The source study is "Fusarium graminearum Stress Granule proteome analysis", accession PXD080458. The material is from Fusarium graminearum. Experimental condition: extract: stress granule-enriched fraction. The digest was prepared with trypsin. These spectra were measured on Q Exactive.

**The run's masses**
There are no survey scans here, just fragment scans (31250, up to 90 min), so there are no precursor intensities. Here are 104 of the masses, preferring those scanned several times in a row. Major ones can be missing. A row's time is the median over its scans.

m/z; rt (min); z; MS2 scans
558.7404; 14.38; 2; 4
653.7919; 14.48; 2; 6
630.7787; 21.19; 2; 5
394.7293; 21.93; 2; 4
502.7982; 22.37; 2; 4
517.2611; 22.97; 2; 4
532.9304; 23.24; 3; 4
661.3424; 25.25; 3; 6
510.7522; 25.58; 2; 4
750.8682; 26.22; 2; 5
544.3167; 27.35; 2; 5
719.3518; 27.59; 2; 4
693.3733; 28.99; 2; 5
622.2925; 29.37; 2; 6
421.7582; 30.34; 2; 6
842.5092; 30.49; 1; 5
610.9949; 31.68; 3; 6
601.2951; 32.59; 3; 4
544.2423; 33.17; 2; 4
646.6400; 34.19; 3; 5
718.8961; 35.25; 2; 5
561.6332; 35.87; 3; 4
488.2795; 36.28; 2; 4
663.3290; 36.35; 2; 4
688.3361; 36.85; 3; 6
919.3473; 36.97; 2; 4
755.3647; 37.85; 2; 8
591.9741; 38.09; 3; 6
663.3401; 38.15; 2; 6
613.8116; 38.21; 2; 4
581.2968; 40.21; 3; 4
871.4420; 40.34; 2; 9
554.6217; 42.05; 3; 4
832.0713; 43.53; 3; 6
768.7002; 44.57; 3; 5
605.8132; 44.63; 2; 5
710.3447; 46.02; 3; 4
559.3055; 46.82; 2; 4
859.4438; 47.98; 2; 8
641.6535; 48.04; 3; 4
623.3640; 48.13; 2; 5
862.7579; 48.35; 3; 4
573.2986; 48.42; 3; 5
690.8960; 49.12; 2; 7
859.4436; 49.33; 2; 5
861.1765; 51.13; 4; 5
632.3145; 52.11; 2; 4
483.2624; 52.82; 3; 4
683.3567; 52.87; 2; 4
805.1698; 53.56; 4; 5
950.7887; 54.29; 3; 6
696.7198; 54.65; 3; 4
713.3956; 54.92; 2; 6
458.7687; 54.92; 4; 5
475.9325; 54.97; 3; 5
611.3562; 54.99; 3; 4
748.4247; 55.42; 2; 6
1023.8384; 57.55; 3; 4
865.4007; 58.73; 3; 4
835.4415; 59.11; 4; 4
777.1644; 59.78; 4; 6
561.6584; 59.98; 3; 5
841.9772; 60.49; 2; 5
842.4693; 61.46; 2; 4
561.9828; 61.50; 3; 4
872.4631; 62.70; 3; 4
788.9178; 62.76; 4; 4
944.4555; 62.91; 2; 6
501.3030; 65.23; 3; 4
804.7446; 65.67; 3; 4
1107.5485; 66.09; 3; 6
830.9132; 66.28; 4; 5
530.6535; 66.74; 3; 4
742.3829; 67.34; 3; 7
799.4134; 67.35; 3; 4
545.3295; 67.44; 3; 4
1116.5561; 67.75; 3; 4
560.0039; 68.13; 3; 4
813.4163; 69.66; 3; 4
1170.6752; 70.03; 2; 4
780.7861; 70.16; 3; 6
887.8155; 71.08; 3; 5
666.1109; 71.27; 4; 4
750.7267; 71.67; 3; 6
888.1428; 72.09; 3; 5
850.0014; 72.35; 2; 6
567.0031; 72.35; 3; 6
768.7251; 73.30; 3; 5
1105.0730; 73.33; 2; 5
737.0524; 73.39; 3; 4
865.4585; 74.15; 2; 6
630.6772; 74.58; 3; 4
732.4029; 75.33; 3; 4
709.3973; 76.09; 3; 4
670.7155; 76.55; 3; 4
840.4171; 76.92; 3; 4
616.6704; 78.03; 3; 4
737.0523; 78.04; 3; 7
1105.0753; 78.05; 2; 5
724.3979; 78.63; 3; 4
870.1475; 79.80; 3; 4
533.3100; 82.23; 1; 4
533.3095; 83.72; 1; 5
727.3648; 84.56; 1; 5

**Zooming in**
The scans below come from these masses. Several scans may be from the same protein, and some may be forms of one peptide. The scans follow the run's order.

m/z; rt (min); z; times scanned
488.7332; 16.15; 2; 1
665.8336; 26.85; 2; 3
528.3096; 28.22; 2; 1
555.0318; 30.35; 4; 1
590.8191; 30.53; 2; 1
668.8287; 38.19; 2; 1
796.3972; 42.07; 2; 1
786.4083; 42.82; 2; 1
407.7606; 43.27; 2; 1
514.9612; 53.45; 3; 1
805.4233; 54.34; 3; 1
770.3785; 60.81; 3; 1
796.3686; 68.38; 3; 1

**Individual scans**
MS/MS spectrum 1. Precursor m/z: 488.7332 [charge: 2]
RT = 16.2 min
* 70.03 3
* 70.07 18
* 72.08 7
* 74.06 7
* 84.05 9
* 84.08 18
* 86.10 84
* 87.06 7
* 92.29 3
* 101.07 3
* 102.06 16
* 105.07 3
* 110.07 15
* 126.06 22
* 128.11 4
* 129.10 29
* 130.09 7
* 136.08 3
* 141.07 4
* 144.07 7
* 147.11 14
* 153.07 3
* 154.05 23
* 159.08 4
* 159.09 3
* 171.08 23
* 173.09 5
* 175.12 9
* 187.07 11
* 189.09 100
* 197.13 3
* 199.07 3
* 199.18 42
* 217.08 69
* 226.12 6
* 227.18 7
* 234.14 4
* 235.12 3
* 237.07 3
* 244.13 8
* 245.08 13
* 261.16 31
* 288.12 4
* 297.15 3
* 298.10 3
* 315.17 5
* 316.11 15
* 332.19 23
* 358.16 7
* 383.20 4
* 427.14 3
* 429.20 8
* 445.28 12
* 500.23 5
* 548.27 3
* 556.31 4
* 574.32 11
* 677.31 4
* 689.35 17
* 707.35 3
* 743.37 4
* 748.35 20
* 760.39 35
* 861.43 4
Top candidate: SEADELANK (almost certain, 99%)
Ion assignments:
* 70.03 3 [n/a]
* 70.07 18 [n/a]
* 72.08 7 [n/a]
* 74.06 7 [n/a]
* 84.05 9 [immonium E-H2O]
* 84.08 18 [immonium K-NH3]
* 86.10 84 [immonium L/I]
* 87.06 7 [immonium N]
* 92.29 3 [n/a]
* 101.07 3 [n/a]
* 102.06 16 [immonium E]
* 105.07 3 [n/a]
* 110.07 15 [n/a]
* 126.06 22 [n/a]
* 128.11 4 [n/a]
* 129.10 29 [y1-H2O]
* 130.09 7 [y1-NH3]
* 136.08 3 [n/a]
* 141.07 4 [n/a]
* 144.07 7 [n/a]
* 147.11 14 [y1]
* 153.07 3 [n/a]
* 154.05 23 [n/a]
* 159.08 4 [int AD-CO]
* 159.09 3 [n/a]
* 171.08 23 [n/a]
* 173.09 5 [n/a]
* 175.12 9 [n/a]
* 187.07 11 [int AD]
* 189.09 100 [a2]
* 197.13 3 [n/a]
* 199.07 3 [b2-H2O]
* 199.18 42 [n/a]
* 217.08 69 [b2]
* 226.12 6 [n/a]
* 227.18 7 [n/a]
* 234.14 4 [n/a]
* 235.12 3 [n/a]
* 237.07 3 [n/a]
* 244.13 8 [y2-NH3]
* 245.08 13 [int DE]
* 261.16 31 [y2]
* 288.12 4 [b3]
* 297.15 3 [n/a]
* 298.10 3 [int EAD-H2O]
* 315.17 5 [y3-NH3]
* 316.11 15 [int EAD]
* 332.19 23 [y3]
* 358.16 7 [int DEL]
* 383.20 4 [n/a]
* 427.14 3 [n/a]
* 429.20 8 [int ADEL]
* 445.28 12 [y4]
* 500.23 5 [n/a]
* 548.27 3 [n/a]
* 556.31 4 [y5-H2O]
* 574.32 11 [y5]
* 677.31 4 [n/a]
* 689.35 17 [y6]
* 707.35 3 [n/a]
* 743.37 4 [y7-NH3]
* 748.35 20 [n/a]
* 760.39 35 [y7]
* 861.43 4 [n/a]

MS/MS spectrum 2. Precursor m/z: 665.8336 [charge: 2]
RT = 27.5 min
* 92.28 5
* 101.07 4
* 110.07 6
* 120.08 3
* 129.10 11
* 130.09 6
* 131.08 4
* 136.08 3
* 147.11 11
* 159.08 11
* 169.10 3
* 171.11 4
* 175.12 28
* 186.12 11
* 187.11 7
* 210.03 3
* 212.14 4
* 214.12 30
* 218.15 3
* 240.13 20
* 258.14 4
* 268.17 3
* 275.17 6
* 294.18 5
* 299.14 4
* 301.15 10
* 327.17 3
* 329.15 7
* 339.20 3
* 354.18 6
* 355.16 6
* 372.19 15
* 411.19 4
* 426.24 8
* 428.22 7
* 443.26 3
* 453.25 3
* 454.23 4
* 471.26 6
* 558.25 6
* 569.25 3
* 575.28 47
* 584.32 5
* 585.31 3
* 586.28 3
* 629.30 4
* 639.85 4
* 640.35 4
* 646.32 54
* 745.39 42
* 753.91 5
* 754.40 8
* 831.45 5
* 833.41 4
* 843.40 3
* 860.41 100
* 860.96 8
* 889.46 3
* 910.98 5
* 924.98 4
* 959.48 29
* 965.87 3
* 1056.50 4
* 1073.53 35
Top candidate: ASVNVDVAPTSDR (almost certain, 99%)
Ion assignments:
* 92.28 5 [n/a]
* 101.07 4 [n/a]
* 110.07 6 [n/a]
* 120.08 3 [n/a]
* 129.10 11 [n/a]
* 130.09 6 [n/a]
* 131.08 4 [a2]
* 136.08 3 [n/a]
* 147.11 11 [n/a]
* 159.08 11 [b2]
* 169.10 3 [int AP]
* 171.11 4 [int VA]
* 175.12 28 [y1]
* 186.12 11 [int VN-CO]
* 187.11 7 [int SV]
* 210.03 3 [n/a]
* 212.14 4 [n/a]
* 214.12 30 [int VN]
* 218.15 3 [n/a]
* 240.13 20 [b3-H2O]
* 258.14 4 [b3]
* 268.17 3 [int VAP]
* 275.17 6 [n/a]
* 294.18 5 [n/a]
* 299.14 4 [n/a]
* 301.15 10 [int SVN]
* 327.17 3 [n/a]
* 329.15 7 [int NVD]
* 339.20 3 [n/a]
* 354.18 6 [b4-H2O]
* 355.16 6 [b4-NH3]
* 372.19 15 [b4]
* 411.19 4 [n/a]
* 426.24 8 [n/a]
* 428.22 7 [int VNVD]
* 443.26 3 [a5]
* 453.25 3 [b5-H2O]
* 454.23 4 [b5-NH3]
* 471.26 6 [b5]
* 558.25 6 [y5-NH3]
* 569.25 3 [b6-NH3]
* 575.28 47 [y5]
* 584.32 5 [n/a]
* 585.31 3 [n/a]
* 586.28 3 [b6]
* 629.30 4 [y6-NH3]
* 639.85 4 [n/a]
* 640.35 4 [n/a]
* 646.32 54 [y6]
* 745.39 42 [y7]
* 753.91 5 [n/a]
* 754.40 8 [n/a]
* 831.45 5 [n/a]
* 833.41 4 [n/a]
* 843.40 3 [n/a]
* 860.41 100 [y8]
* 860.96 8 [n/a]
* 889.46 3 [n/a]
* 910.98 5 [n/a]
* 924.98 4 [n/a]
* 959.48 29 [y9]
* 965.87 3 [n/a]
* 1056.50 4 [y10-NH3]
* 1073.53 35 [y10]

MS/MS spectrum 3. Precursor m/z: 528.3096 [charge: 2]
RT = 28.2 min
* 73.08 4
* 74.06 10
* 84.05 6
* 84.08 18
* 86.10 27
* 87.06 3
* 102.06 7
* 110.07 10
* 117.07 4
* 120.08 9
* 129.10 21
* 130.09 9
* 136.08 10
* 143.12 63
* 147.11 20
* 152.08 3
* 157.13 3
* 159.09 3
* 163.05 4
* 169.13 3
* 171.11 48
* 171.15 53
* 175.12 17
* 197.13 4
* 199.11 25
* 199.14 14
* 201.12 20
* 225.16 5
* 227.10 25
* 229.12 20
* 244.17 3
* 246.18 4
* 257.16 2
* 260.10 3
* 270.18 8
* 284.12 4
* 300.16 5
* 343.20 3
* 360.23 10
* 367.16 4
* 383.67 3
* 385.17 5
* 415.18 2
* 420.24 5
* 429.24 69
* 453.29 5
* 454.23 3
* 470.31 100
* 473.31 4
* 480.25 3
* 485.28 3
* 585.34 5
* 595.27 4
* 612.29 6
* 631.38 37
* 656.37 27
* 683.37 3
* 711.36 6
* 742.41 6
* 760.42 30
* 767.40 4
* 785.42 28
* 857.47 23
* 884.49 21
Top candidate: VVPEGTINVK (almost certain, 99%)
Ion assignments:
* 73.08 4 [n/a]
* 74.06 10 [immonium T]
* 84.05 6 [immonium E-H2O]
* 84.08 18 [immonium K-NH3]
* 86.10 27 [immonium L/I]
* 87.06 3 [immonium N]
* 102.06 7 [immonium E]
* 110.07 10 [n/a]
* 117.07 4 [n/a]
* 120.08 9 [n/a]
* 129.10 21 [y1-H2O]
* 130.09 9 [y1-NH3]
* 136.08 10 [n/a]
* 143.12 63 [n/a]
* 147.11 20 [y1]
* 152.08 3 [n/a]
* 157.13 3 [n/a]
* 159.09 3 [n/a]
* 163.05 4 [n/a]
* 169.13 3 [n/a]
* 171.11 48 [n/a]
* 171.15 53 [a2]
* 175.12 17 [n/a]
* 197.13 4 [n/a]
* 199.11 25 [n/a]
* 199.14 14 [b2]
* 201.12 20 [n/a]
* 225.16 5 [n/a]
* 227.10 25 [n/a]
* 229.12 20 [n/a]
* 244.17 3 [n/a]
* 246.18 4 [y2]
* 257.16 2 [n/a]
* 260.10 3 [n/a]
* 270.18 8 [n/a]
* 284.12 4 [int PEG]
* 300.16 5 [n/a]
* 343.20 3 [y3-NH3]
* 360.23 10 [y3]
* 367.16 4 [n/a]
* 383.67 3 [n/a]
* 385.17 5 [int PEGT]
* 415.18 2 [n/a]
* 420.24 5 [y8-H2O²⁺]
* 429.24 69 [y8²⁺]
* 453.29 5 [n/a]
* 454.23 3 [n/a]
* 470.31 100 [n/a]
* 473.31 4 [y4]
* 480.25 3 [n/a]
* 485.28 3 [n/a]
* 585.34 5 [n/a]
* 595.27 4 [n/a]
* 612.29 6 [n/a]
* 631.38 37 [y6]
* 656.37 27 [n/a]
* 683.37 3 [n/a]
* 711.36 6 [n/a]
* 742.41 6 [y7-H2O]
* 760.42 30 [y7]
* 767.40 4 [n/a]
* 785.42 28 [n/a]
* 857.47 23 [y8]
* 884.49 21 [n/a]

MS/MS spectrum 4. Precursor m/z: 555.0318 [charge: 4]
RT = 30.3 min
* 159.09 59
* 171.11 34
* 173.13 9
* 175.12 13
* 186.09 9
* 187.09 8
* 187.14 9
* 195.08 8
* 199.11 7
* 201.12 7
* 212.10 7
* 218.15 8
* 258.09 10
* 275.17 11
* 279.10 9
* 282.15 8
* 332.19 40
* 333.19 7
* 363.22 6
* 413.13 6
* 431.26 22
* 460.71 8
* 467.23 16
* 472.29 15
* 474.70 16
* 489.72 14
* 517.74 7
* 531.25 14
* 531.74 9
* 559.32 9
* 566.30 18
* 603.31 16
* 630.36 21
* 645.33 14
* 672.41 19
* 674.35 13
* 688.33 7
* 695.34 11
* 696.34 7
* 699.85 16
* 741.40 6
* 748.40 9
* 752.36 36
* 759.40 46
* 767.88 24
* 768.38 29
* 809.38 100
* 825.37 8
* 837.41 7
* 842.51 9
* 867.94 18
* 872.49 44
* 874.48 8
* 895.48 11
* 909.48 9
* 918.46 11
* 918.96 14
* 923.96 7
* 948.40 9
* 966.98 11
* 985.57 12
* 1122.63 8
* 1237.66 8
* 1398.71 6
Top candidate: VANPTTVHC[+57.0215]DHLIEAQVGGAK (almost certain, 99%)
Ion assignments:
* 159.09 59 [n/a]
* 171.11 34 [b2]
* 173.13 9 [n/a]
* 175.12 13 [n/a]
* 186.09 9 [int GGA]
* 187.09 8 [n/a]
* 187.14 9 [n/a]
* 195.08 8 [n/a]
* 199.11 7 [n/a]
* 201.12 7 [y2-NH3]
* 212.10 7 [n/a]
* 218.15 8 [y2]
* 258.09 10 [n/a]
* 275.17 11 [y3]
* 279.10 9 [n/a]
* 282.15 8 [n/a]
* 332.19 40 [y4]
* 333.19 7 [n/a]
* 363.22 6 [n/a]
* 413.13 6 [int HC[+57.0215]D]
* 431.26 22 [y5]
* 460.71 8 [n/a]
* 467.23 16 [n/a]
* 472.29 15 [n/a]
* 474.70 16 [n/a]
* 489.72 14 [n/a]
* 517.74 7 [n/a]
* 531.25 14 [n/a]
* 531.74 9 [n/a]
* 559.32 9 [y6]
* 566.30 18 [b6-H2O]
* 603.31 16 [n/a]
* 630.36 21 [y7]
* 645.33 14 [n/a]
* 672.41 19 [n/a]
* 674.35 13 [n/a]
* 688.33 7 [n/a]
* 695.34 11 [n/a]
* 696.34 7 [n/a]
* 699.85 16 [n/a]
* 741.40 6 [y8-H2O]
* 748.40 9 [n/a]
* 752.36 36 [n/a]
* 759.40 46 [y8]
* 767.88 24 [y14²⁺]
* 768.38 29 [y14²⁺ iso1]
* 809.38 100 [n/a]
* 825.37 8 [n/a]
* 837.41 7 [n/a]
* 842.51 9 [n/a]
* 867.94 18 [y16²⁺]
* 872.49 44 [y9]
* 874.48 8 [n/a]
* 895.48 11 [n/a]
* 909.48 9 [n/a]
* 918.46 11 [y17²⁺]
* 918.96 14 [y17²⁺ iso1]
* 923.96 7 [n/a]
* 948.40 9 [n/a]
* 966.98 11 [y18²⁺]
* 985.57 12 [y10]
* 1122.63 8 [y11]
* 1237.66 8 [y12]
* 1398.71 6 [n/a]

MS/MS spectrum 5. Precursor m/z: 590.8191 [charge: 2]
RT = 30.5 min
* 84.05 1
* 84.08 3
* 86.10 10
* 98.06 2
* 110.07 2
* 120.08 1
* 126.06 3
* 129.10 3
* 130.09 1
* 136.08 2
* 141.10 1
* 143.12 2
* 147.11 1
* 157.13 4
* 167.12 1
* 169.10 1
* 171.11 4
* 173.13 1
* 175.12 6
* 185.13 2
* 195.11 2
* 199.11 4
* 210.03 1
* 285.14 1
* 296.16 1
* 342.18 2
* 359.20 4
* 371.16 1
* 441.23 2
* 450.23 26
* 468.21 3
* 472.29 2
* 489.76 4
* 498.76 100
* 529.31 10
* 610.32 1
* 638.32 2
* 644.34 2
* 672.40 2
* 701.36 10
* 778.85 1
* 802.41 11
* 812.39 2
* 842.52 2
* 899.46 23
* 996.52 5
Top candidate: LAPPTGDGLPSR (almost certain, 99%)
Ion assignments:
* 84.05 1 [n/a]
* 84.08 3 [n/a]
* 86.10 10 [immonium L/I]
* 98.06 2 [n/a]
* 110.07 2 [n/a]
* 120.08 1 [n/a]
* 126.06 3 [n/a]
* 129.10 3 [n/a]
* 130.09 1 [n/a]
* 136.08 2 [n/a]
* 141.10 1 [int AP-CO]
* 143.12 2 [int GL-CO]
* 147.11 1 [n/a]
* 157.13 4 [a2]
* 167.12 1 [b2-H2O]
* 169.10 1 [int AP]
* 171.11 4 [int GL]
* 173.13 1 [n/a]
* 175.12 6 [y1]
* 185.13 2 [b2]
* 195.11 2 [int PP]
* 199.11 4 [int PT]
* 210.03 1 [n/a]
* 285.14 1 [n/a]
* 296.16 1 [int PPT]
* 342.18 2 [y3-NH3]
* 359.20 4 [y3]
* 371.16 1 [int PTGD]
* 441.23 2 [y9-H2O²⁺]
* 450.23 26 [y9²⁺]
* 468.21 3 [int PPTGD]
* 472.29 2 [y4]
* 489.76 4 [y10-H2O²⁺]
* 498.76 100 [y10²⁺]
* 529.31 10 [y5]
* 610.32 1 [n/a]
* 638.32 2 [n/a]
* 644.34 2 [y6]
* 672.40 2 [n/a]
* 701.36 10 [y7]
* 778.85 1 [n/a]
* 802.41 11 [y8]
* 812.39 2 [n/a]
* 842.52 2 [n/a]
* 899.46 23 [y9]
* 996.52 5 [y10]

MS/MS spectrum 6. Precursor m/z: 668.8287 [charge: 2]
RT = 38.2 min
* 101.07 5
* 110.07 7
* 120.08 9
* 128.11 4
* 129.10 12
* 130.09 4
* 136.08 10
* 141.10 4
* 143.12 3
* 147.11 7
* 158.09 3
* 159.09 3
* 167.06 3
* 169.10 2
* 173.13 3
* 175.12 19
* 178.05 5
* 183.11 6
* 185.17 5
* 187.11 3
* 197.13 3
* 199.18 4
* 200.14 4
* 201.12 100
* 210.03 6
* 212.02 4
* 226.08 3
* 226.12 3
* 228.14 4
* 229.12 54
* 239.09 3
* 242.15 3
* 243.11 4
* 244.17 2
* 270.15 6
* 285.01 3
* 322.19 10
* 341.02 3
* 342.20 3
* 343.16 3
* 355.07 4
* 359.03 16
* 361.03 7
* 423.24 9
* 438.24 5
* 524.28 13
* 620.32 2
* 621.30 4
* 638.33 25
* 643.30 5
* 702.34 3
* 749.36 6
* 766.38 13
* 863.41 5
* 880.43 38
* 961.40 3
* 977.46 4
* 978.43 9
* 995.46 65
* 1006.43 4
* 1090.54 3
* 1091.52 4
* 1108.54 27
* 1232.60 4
Top candidate: DLLDNQNTTFR (almost certain, 99%)
Ion assignments:
* 101.07 5 [immonium Q]
* 110.07 7 [n/a]
* 120.08 9 [immonium F]
* 128.11 4 [n/a]
* 129.10 12 [n/a]
* 130.09 4 [n/a]
* 136.08 10 [n/a]
* 141.10 4 [n/a]
* 143.12 3 [n/a]
* 147.11 7 [n/a]
* 158.09 3 [y1-NH3]
* 159.09 3 [n/a]
* 167.06 3 [n/a]
* 169.10 2 [n/a]
* 173.13 3 [n/a]
* 175.12 19 [y1]
* 178.05 5 [n/a]
* 183.11 6 [n/a]
* 185.17 5 [n/a]
* 187.11 3 [n/a]
* 197.13 3 [n/a]
* 199.18 4 [n/a]
* 200.14 4 [n/a]
* 201.12 100 [a2]
* 210.03 6 [n/a]
* 212.02 4 [n/a]
* 226.08 3 [n/a]
* 226.12 3 [n/a]
* 228.14 4 [n/a]
* 229.12 54 [b2]
* 239.09 3 [n/a]
* 242.15 3 [n/a]
* 243.11 4 [int NQ]
* 244.17 2 [n/a]
* 270.15 6 [n/a]
* 285.01 3 [n/a]
* 322.19 10 [y2]
* 341.02 3 [n/a]
* 342.20 3 [b3]
* 343.16 3 [int LDN]
* 355.07 4 [n/a]
* 359.03 16 [n/a]
* 361.03 7 [n/a]
* 423.24 9 [y3]
* 438.24 5 [n/a]
* 524.28 13 [y4]
* 620.32 2 [n/a]
* 621.30 4 [y5-NH3]
* 638.33 25 [y5]
* 643.30 5 [n/a]
* 702.34 3 [n/a]
* 749.36 6 [y6-NH3]
* 766.38 13 [y6]
* 863.41 5 [y7-NH3]
* 880.43 38 [y7]
* 961.40 3 [n/a]
* 977.46 4 [y8-H2O]
* 978.43 9 [y8-NH3]
* 995.46 65 [y8]
* 1006.43 4 [n/a]
* 1090.54 3 [y9-H2O]
* 1091.52 4 [y9-NH3]
* 1108.54 27 [y9]
* 1232.60 4 [n/a]

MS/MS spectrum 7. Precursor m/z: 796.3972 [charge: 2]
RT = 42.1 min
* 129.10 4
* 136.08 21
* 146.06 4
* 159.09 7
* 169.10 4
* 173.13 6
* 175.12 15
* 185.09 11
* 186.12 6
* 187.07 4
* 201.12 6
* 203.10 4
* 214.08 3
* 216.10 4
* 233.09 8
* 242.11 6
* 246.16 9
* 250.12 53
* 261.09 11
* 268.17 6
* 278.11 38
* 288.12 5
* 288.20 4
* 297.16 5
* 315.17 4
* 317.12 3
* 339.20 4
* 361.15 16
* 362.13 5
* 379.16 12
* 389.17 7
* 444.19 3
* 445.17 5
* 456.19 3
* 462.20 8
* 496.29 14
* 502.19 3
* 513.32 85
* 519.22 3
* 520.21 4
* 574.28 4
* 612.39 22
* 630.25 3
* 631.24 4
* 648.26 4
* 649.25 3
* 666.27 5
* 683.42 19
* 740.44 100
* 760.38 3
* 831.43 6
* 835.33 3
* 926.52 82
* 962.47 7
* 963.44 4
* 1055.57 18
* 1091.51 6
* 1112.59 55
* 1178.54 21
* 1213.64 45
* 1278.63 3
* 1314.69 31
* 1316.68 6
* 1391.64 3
Top candidate: NYTTGEWGAVPAVAR (almost certain, 99%)
Ion assignments:
* 129.10 4 [n/a]
* 136.08 21 [immonium Y]
* 146.06 4 [n/a]
* 159.09 7 [immonium W]
* 169.10 4 [int PA]
* 173.13 6 [n/a]
* 175.12 15 [y1]
* 185.09 11 [int TT-H2O]
* 186.12 6 [n/a]
* 187.07 4 [int GE]
* 201.12 6 [n/a]
* 203.10 4 [int TT]
* 214.08 3 [n/a]
* 216.10 4 [n/a]
* 233.09 8 [n/a]
* 242.11 6 [n/a]
* 246.16 9 [y2]
* 250.12 53 [a2]
* 261.09 11 [b2-NH3]
* 268.17 6 [int AVP]
* 278.11 38 [b2]
* 288.12 5 [int TGE]
* 288.20 4 [n/a]
* 297.16 5 [n/a]
* 315.17 4 [n/a]
* 317.12 3 [n/a]
* 339.20 4 [int AVPA]
* 361.15 16 [b3-H2O]
* 362.13 5 [b3-NH3]
* 379.16 12 [b3]
* 389.17 7 [int TTGE]
* 444.19 3 [int EWGA]
* 445.17 5 [n/a]
* 456.19 3 [n/a]
* 462.20 8 [b4-H2O]
* 496.29 14 [y5-NH3]
* 502.19 3 [n/a]
* 513.32 85 [y5]
* 519.22 3 [b5-H2O]
* 520.21 4 [b5-NH3]
* 574.28 4 [n/a]
* 612.39 22 [y6]
* 630.25 3 [n/a]
* 631.24 4 [n/a]
* 648.26 4 [b6-H2O]
* 649.25 3 [b6-NH3]
* 666.27 5 [b6]
* 683.42 19 [y7]
* 740.44 100 [y8]
* 760.38 3 [n/a]
* 831.43 6 [n/a]
* 835.33 3 [b7-NH3]
* 926.52 82 [y9]
* 962.47 7 [n/a]
* 963.44 4 [n/a]
* 1055.57 18 [y10]
* 1091.51 6 [n/a]
* 1112.59 55 [y11]
* 1178.54 21 [n/a]
* 1213.64 45 [y12]
* 1278.63 3 [n/a]
* 1314.69 31 [y13]
* 1316.68 6 [n/a]
* 1391.64 3 [n/a]

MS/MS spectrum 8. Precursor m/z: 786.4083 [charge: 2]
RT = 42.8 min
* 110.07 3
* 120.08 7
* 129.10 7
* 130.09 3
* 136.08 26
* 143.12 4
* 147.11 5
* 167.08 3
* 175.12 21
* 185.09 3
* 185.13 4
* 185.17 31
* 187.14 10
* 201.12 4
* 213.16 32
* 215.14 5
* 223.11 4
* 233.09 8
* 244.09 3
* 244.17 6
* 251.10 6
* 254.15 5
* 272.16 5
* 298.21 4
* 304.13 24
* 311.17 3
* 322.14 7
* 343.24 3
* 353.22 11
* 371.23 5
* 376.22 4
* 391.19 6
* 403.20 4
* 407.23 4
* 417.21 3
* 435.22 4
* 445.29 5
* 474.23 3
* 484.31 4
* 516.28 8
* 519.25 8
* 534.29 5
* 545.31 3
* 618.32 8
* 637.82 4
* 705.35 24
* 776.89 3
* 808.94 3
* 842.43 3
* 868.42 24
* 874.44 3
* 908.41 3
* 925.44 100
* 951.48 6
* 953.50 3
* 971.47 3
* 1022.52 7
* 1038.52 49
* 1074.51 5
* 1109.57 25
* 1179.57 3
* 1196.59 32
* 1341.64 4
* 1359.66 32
Top candidate: LVYSALGYSVQTDR (almost certain, 99%)
Ion assignments:
* 110.07 3 [n/a]
* 120.08 7 [n/a]
* 129.10 7 [n/a]
* 130.09 3 [n/a]
* 136.08 26 [immonium Y]
* 143.12 4 [n/a]
* 147.11 5 [n/a]
* 167.08 3 [n/a]
* 175.12 21 [y1]
* 185.09 3 [n/a]
* 185.13 4 [int AL]
* 185.17 31 [a2]
* 187.14 10 [n/a]
* 201.12 4 [n/a]
* 213.16 32 [b2]
* 215.14 5 [n/a]
* 223.11 4 [int YS-CO]
* 233.09 8 [int YS-H2O]
* 244.09 3 [n/a]
* 244.17 6 [n/a]
* 251.10 6 [int YS]
* 254.15 5 [int SAL-H2O]
* 272.16 5 [int SAL]
* 298.21 4 [n/a]
* 304.13 24 [int YSA-H2O]
* 311.17 3 [n/a]
* 322.14 7 [int YSA]
* 343.24 3 [n/a]
* 353.22 11 [n/a]
* 371.23 5 [n/a]
* 376.22 4 [b3]
* 391.19 6 [y3]
* 403.20 4 [n/a]
* 407.23 4 [n/a]
* 417.21 3 [n/a]
* 435.22 4 [int YSAL]
* 445.29 5 [n/a]
* 474.23 3 [n/a]
* 484.31 4 [n/a]
* 516.28 8 [b5-H2O]
* 519.25 8 [y4]
* 534.29 5 [b5]
* 545.31 3 [n/a]
* 618.32 8 [y5]
* 637.82 4 [n/a]
* 705.35 24 [y6]
* 776.89 3 [n/a]
* 808.94 3 [n/a]
* 842.43 3 [n/a]
* 868.42 24 [y7]
* 874.44 3 [n/a]
* 908.41 3 [y8-NH3]
* 925.44 100 [y8]
* 951.48 6 [n/a]
* 953.50 3 [n/a]
* 971.47 3 [n/a]
* 1022.52 7 [n/a]
* 1038.52 49 [y9]
* 1074.51 5 [n/a]
* 1109.57 25 [y10]
* 1179.57 3 [y11-NH3]
* 1196.59 32 [y11]
* 1341.64 4 [y12-H2O]
* 1359.66 32 [y12]

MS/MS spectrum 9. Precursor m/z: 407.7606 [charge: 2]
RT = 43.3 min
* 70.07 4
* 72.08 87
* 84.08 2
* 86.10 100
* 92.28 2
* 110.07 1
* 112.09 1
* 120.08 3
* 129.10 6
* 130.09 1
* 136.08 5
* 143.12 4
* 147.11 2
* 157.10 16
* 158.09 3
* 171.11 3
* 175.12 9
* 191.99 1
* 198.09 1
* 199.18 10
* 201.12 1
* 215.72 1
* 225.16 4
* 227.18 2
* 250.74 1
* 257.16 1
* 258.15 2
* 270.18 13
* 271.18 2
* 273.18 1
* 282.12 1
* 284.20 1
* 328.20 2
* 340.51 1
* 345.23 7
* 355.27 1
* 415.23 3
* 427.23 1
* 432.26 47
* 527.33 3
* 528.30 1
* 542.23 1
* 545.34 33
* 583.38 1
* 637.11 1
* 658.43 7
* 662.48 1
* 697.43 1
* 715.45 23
Top candidate: VGLLSGLR (almost certain, 99%)
Ion assignments:
* 70.07 4 [n/a]
* 72.08 87 [immonium V]
* 84.08 2 [n/a]
* 86.10 100 [immonium L/I]
* 92.28 2 [n/a]
* 110.07 1 [n/a]
* 112.09 1 [immonium R-NH3]
* 120.08 3 [n/a]
* 129.10 6 [a2]
* 130.09 1 [n/a]
* 136.08 5 [n/a]
* 143.12 4 [int GL-CO]
* 147.11 2 [n/a]
* 157.10 16 [b2]
* 158.09 3 [y1-NH3]
* 171.11 3 [int GL]
* 175.12 9 [y1]
* 191.99 1 [n/a]
* 198.09 1 [n/a]
* 199.18 10 [int LL-CO]
* 201.12 1 [int LS]
* 215.72 1 [n/a]
* 225.16 4 [n/a]
* 227.18 2 [int LL]
* 250.74 1 [n/a]
* 257.16 1 [n/a]
* 258.15 2 [int LSG]
* 270.18 13 [b3]
* 271.18 2 [y2-NH3]
* 273.18 1 [y5²⁺]
* 282.12 1 [n/a]
* 284.20 1 [int GLL]
* 328.20 2 [y3-NH3]
* 340.51 1 [n/a]
* 345.23 7 [y3]
* 355.27 1 [n/a]
* 415.23 3 [y4-NH3]
* 427.23 1 [n/a]
* 432.26 47 [y4]
* 527.33 3 [y5-H2O]
* 528.30 1 [n/a]
* 542.23 1 [n/a]
* 545.34 33 [y5]
* 583.38 1 [n/a]
* 637.11 1 [n/a]
* 658.43 7 [y6]
* 662.48 1 [n/a]
* 697.43 1 [y7-H2O]
* 715.45 23 [y7]

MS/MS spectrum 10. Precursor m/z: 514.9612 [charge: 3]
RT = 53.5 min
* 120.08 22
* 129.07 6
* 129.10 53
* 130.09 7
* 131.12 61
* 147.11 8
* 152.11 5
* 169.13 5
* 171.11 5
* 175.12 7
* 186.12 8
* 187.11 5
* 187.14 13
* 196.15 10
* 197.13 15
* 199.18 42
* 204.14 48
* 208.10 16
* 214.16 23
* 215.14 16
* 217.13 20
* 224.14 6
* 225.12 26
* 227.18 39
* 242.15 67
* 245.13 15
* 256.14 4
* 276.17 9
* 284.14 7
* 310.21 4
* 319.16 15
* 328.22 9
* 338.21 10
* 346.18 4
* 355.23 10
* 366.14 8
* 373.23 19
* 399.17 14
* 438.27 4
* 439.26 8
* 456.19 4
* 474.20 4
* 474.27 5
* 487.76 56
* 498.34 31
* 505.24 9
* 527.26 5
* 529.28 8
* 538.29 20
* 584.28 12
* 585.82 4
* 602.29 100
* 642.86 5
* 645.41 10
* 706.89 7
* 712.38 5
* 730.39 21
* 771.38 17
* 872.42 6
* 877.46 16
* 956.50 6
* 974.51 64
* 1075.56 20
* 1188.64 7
Top candidate: LQILTPFKPWDGK (almost certain, 99%)
Ion assignments:
* 120.08 22 [immonium F]
* 129.07 6 [n/a]
* 129.10 53 [y1-H2O]
* 130.09 7 [y1-NH3]
* 131.12 61 [n/a]
* 147.11 8 [y1]
* 152.11 5 [n/a]
* 169.13 5 [n/a]
* 171.11 5 [n/a]
* 175.12 7 [n/a]
* 186.12 8 [y2-H2O]
* 187.11 5 [y2-NH3]
* 187.14 13 [int LT-CO]
* 196.15 10 [n/a]
* 197.13 15 [int LT-H2O]
* 199.18 42 [int IL-CO]
* 204.14 48 [y2]
* 208.10 16 [n/a]
* 214.16 23 [a2]
* 215.14 16 [int LT]
* 217.13 20 [int PF-CO]
* 224.14 6 [b2-H2O]
* 225.12 26 [b2-NH3]
* 227.18 39 [int IL]
* 242.15 67 [b2]
* 245.13 15 [int PF]
* 256.14 4 [int PW-CO]
* 276.17 9 [int FK]
* 284.14 7 [int PW]
* 310.21 4 [int ILT-H2O]
* 319.16 15 [y3]
* 328.22 9 [int ILT]
* 338.21 10 [b3-NH3]
* 346.18 4 [int TPF]
* 355.23 10 [b3]
* 366.14 8 [n/a]
* 373.23 19 [int PFK]
* 399.17 14 [int PWD]
* 438.27 4 [n/a]
* 439.26 8 [n/a]
* 456.19 4 [int PWDG]
* 474.20 4 [n/a]
* 474.27 5 [int TPFK]
* 487.76 56 [y8²⁺]
* 498.34 31 [n/a]
* 505.24 9 [y4]
* 527.26 5 [int KPWD]
* 529.28 8 [y9-H2O²⁺]
* 538.29 20 [y9²⁺]
* 584.28 12 [y5-H2O]
* 585.82 4 [y10-H2O²⁺]
* 602.29 100 [y5]
* 642.86 5 [n/a]
* 645.41 10 [n/a]
* 706.89 7 [y12-NH3²⁺]
* 712.38 5 [y6-H2O]
* 730.39 21 [y6]
* 771.38 17 [int PFKPWD]
* 872.42 6 [n/a]
* 877.46 16 [y7]
* 956.50 6 [y8-H2O]
* 974.51 64 [y8]
* 1075.56 20 [y9]
* 1188.64 7 [y10]

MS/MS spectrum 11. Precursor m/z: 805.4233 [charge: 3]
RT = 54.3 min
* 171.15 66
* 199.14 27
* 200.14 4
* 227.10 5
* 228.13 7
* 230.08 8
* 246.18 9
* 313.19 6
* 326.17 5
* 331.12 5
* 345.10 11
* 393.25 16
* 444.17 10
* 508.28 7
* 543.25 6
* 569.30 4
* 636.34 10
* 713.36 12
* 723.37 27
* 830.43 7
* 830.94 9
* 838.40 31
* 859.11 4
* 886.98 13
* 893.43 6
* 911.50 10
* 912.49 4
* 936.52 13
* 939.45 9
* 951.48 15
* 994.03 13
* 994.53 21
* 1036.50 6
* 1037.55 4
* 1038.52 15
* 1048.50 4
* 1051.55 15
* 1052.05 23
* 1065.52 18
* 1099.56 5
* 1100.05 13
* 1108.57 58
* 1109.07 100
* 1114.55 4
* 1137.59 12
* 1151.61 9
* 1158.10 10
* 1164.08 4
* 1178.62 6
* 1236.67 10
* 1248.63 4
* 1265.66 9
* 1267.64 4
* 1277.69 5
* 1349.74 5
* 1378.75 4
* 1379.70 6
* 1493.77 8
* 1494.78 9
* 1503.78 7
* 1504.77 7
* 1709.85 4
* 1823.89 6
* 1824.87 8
Top candidate: VVNDDVLRPEVLNLDSGADFVK (almost certain, 99%)
Ion assignments:
* 171.15 66 [a2]
* 199.14 27 [b2]
* 200.14 4 [int LN-CO]
* 227.10 5 [int PE]
* 228.13 7 [int LN]
* 230.08 8 [int ND]
* 246.18 9 [y2]
* 313.19 6 [b3]
* 326.17 5 [int PEV]
* 331.12 5 [int DSGA]
* 345.10 11 [int NDD]
* 393.25 16 [y3]
* 444.17 10 [int VNDD]
* 508.28 7 [y4]
* 543.25 6 [b5]
* 569.30 4 [b10²⁺]
* 636.34 10 [y6]
* 713.36 12 [n/a]
* 723.37 27 [y7]
* 830.43 7 [y15²⁺]
* 830.94 9 [y15²⁺ iso1]
* 838.40 31 [y8]
* 859.11 4 [n/a]
* 886.98 13 [y16²⁺]
* 893.43 6 [n/a]
* 911.50 10 [b8]
* 912.49 4 [n/a]
* 936.52 13 [y17²⁺]
* 939.45 9 [n/a]
* 951.48 15 [y9]
* 994.03 13 [y18²⁺]
* 994.53 21 [y18²⁺ iso1]
* 1036.50 6 [n/a]
* 1037.55 4 [n/a]
* 1038.52 15 [n/a]
* 1048.50 4 [y10-NH3]
* 1051.55 15 [y19²⁺]
* 1052.05 23 [y19²⁺ iso1]
* 1065.52 18 [y10]
* 1099.56 5 [y20-H2O²⁺]
* 1100.05 13 [y20-NH3²⁺]
* 1108.57 58 [y20²⁺]
* 1109.07 100 [y20²⁺ iso1]
* 1114.55 4 [n/a]
* 1137.59 12 [b10]
* 1151.61 9 [n/a]
* 1158.10 10 [y21²⁺]
* 1164.08 4 [n/a]
* 1178.62 6 [y11]
* 1236.67 10 [b11]
* 1248.63 4 [n/a]
* 1265.66 9 [n/a]
* 1267.64 4 [n/a]
* 1277.69 5 [y12]
* 1349.74 5 [b12]
* 1378.75 4 [n/a]
* 1379.70 6 [n/a]
* 1493.77 8 [n/a]
* 1494.78 9 [n/a]
* 1503.78 7 [y14]
* 1504.77 7 [y14 iso1]
* 1709.85 4 [n/a]
* 1823.89 6 [n/a]
* 1824.87 8 [n/a]

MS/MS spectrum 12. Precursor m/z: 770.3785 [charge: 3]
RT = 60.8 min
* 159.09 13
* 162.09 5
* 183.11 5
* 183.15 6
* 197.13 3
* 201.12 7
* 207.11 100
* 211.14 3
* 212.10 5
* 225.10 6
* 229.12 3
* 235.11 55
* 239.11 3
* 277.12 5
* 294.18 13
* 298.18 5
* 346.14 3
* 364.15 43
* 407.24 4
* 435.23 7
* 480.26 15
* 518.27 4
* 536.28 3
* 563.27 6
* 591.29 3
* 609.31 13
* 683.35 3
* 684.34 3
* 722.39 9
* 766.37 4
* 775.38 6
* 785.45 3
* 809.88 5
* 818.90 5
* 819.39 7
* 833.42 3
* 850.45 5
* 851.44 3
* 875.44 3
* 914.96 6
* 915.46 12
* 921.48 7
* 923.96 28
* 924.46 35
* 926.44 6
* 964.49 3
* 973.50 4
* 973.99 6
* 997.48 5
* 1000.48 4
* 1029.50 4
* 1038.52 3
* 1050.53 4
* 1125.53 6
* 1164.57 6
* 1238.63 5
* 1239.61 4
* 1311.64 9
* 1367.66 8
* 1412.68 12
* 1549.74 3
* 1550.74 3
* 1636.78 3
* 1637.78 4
Top candidate: SFEVPLSHTFNEAQIEWFK (almost certain, 99%)
Ion assignments:
* 159.09 13 [immonium W]
* 162.09 5 [n/a]
* 183.11 5 [int LS-H2O]
* 183.15 6 [int PL-CO]
* 197.13 3 [int VP]
* 201.12 7 [int LS]
* 207.11 100 [a2]
* 211.14 3 [int PL]
* 212.10 5 [n/a]
* 225.10 6 [int SH]
* 229.12 3 [int EV]
* 235.11 55 [b2]
* 239.11 3 [int HT]
* 277.12 5 [int FE]
* 294.18 13 [y2]
* 298.18 5 [int PLS]
* 346.14 3 [b3-H2O]
* 364.15 43 [b3]
* 407.24 4 [n/a]
* 435.23 7 [int PLSH]
* 480.26 15 [y3]
* 518.27 4 [n/a]
* 536.28 3 [int PLSHT]
* 563.27 6 [n/a]
* 591.29 3 [y4-H2O]
* 609.31 13 [y4]
* 683.35 3 [int PLSHTF]
* 684.34 3 [n/a]
* 722.39 9 [y5]
* 766.37 4 [y12-H2O²⁺]
* 775.38 6 [y12²⁺]
* 785.45 3 [n/a]
* 809.88 5 [y13-H2O²⁺]
* 818.90 5 [y13²⁺]
* 819.39 7 [y13²⁺ iso1]
* 833.42 3 [y6-NH3]
* 850.45 5 [y6]
* 851.44 3 [n/a]
* 875.44 3 [y14²⁺]
* 914.96 6 [y15-H2O²⁺]
* 915.46 12 [y15-H2O²⁺ iso1]
* 921.48 7 [y7]
* 923.96 28 [y15²⁺]
* 924.46 35 [y15²⁺ iso1]
* 926.44 6 [n/a]
* 964.49 3 [y16-H2O²⁺]
* 973.50 4 [y16²⁺]
* 973.99 6 [y16²⁺ iso1]
* 997.48 5 [n/a]
* 1000.48 4 [n/a]
* 1029.50 4 [y17-NH3²⁺]
* 1038.52 3 [n/a]
* 1050.53 4 [y8]
* 1125.53 6 [n/a]
* 1164.57 6 [y9]
* 1238.63 5 [n/a]
* 1239.61 4 [n/a]
* 1311.64 9 [y10]
* 1367.66 8 [n/a]
* 1412.68 12 [y11]
* 1549.74 3 [y12]
* 1550.74 3 [y12 iso1]
* 1636.78 3 [y13]
* 1637.78 4 [y13 iso1]

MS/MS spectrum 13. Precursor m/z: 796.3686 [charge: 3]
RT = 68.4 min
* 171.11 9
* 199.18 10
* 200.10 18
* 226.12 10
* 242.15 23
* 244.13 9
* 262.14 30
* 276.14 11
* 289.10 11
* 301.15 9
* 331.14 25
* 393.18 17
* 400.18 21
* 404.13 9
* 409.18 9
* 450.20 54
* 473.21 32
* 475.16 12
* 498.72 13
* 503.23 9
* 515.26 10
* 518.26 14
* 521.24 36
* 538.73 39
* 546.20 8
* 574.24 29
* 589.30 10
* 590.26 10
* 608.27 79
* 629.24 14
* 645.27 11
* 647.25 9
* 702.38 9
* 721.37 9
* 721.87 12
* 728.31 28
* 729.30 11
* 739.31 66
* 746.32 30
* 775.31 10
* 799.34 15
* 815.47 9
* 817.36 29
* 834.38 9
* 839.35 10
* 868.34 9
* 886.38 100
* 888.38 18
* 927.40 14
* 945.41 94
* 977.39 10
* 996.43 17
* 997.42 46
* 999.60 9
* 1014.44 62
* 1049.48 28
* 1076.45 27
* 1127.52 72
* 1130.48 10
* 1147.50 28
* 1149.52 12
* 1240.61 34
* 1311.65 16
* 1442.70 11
Top candidate: VAC[+57.0215]QDATAQMAILQFMSAGMDK (almost certain, 99%)
Ion assignments:
* 171.11 9 [b2]
* 199.18 10 [n/a]
* 200.10 18 [int AQ]
* 226.12 10 [n/a]
* 242.15 23 [int LQ]
* 244.13 9 [y2-H2O]
* 262.14 30 [y2]
* 276.14 11 [int QF]
* 289.10 11 [int C[+57.0215]Q]
* 301.15 9 [int TAQ]
* 331.14 25 [b3]
* 393.18 17 [y3]
* 400.18 21 [n/a]
* 404.13 9 [int C[+57.0215]QD]
* 409.18 9 [n/a]
* 450.20 54 [y4]
* 473.21 32 [n/a]
* 475.16 12 [int AC[+57.0215]QD]
* 498.72 13 [y9-H2O²⁺]
* 503.23 9 [y5-H2O]
* 515.26 10 [n/a]
* 518.26 14 [n/a]
* 521.24 36 [y5]
* 538.73 39 [n/a]
* 546.20 8 [n/a]
* 574.24 29 [n/a]
* 589.30 10 [n/a]
* 590.26 10 [y6-H2O]
* 608.27 79 [y6]
* 629.24 14 [n/a]
* 645.27 11 [b6]
* 647.25 9 [n/a]
* 702.38 9 [n/a]
* 721.37 9 [n/a]
* 721.87 12 [n/a]
* 728.31 28 [b7-H2O]
* 729.30 11 [b7-NH3]
* 739.31 66 [y7]
* 746.32 30 [b7]
* 775.31 10 [n/a]
* 799.34 15 [b8-H2O]
* 815.47 9 [n/a]
* 817.36 29 [b8]
* 834.38 9 [n/a]
* 839.35 10 [n/a]
* 868.34 9 [n/a]
* 886.38 100 [y8]
* 888.38 18 [n/a]
* 927.40 14 [b9-H2O]
* 945.41 94 [b9]
* 977.39 10 [n/a]
* 996.43 17 [y9-H2O]
* 997.42 46 [y9-NH3]
* 999.60 9 [n/a]
* 1014.44 62 [y9]
* 1049.48 28 [n/a]
* 1076.45 27 [b10]
* 1127.52 72 [y10]
* 1130.48 10 [n/a]
* 1147.50 28 [b11]
* 1149.52 12 [n/a]
* 1240.61 34 [y11]
* 1311.65 16 [y12]
* 1442.70 11 [y13]

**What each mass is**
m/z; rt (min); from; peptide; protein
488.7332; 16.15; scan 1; SEADELANK; phosphoacetylglucosamine mutase (A0A4E9DW94)
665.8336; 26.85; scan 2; ASVNVDVAPTSDR; Aconitate hydratase, mitochondrial (A0A4E9EP45)
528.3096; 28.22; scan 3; VVPEGTINVK; phosphoacetylglucosamine mutase (A0A4E9DW94)
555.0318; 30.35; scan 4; VANPTTVHC[+57.0215]DHLIEAQVGGAK; Aconitate hydratase, mitochondrial (A0A4E9EP45)
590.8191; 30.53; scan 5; LAPPTGDGLPSR; Aconitate hydratase, mitochondrial (A0A4E9EP45)
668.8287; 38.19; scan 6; DLLDNQNTTFR; SET domain-containing protein (A0A9N8WXR5)
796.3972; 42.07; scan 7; NYTTGEWGAVPAVAR; Aconitate hydratase, mitochondrial (A0A4E9EP45)
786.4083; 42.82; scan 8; LVYSALGYSVQTDR; SET domain-containing protein (A0A9N8WXR5)
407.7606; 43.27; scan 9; VGLLSGLR; phosphoacetylglucosamine mutase (A0A4E9DW94)
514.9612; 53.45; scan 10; LQILTPFKPWDGK; Aconitate hydratase, mitochondrial (A0A4E9EP45)
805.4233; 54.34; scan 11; VVNDDVLRPEVLNLDSGADFVK; phosphoacetylglucosamine mutase (A0A4E9DW94)
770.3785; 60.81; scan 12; SFEVPLSHTFNEAQIEWFK; Aconitate hydratase, mitochondrial (A0A4E9EP45)
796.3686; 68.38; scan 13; VAC[+57.0215]QDATAQMAILQFMSAGMDK; Aconitate hydratase, mitochondrial (A0A4E9EP45)

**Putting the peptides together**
- Scans 1, 3, 9 and 11: 4 peptides of phosphoacetylglucosamine mutase (FUG_LOCUS257744, A0A4E9DW94, Gibberella zeae). These scans cover residues 96-103, 282-313 and 573-581 of its 591 residues.
- Scans 2, 4, 5, 7, 10, 12 and 13: 7 peptides of Aconitate hydratase, mitochondrial (FUG_LOCUS562639, A0A4E9EP45, Gibberella zeae). These scans cover residues 103-145, 531-542, 559-584, 641-655 and 756-774 of its 788 residues.
- Scans 6 and 8: 2 peptides of SET domain-containing protein (MDCFG202_LOCUS464409, A0A9N8WXR5, Gibberella zeae). These scans cover residues 123-133 and 196-209 of its 495 residues.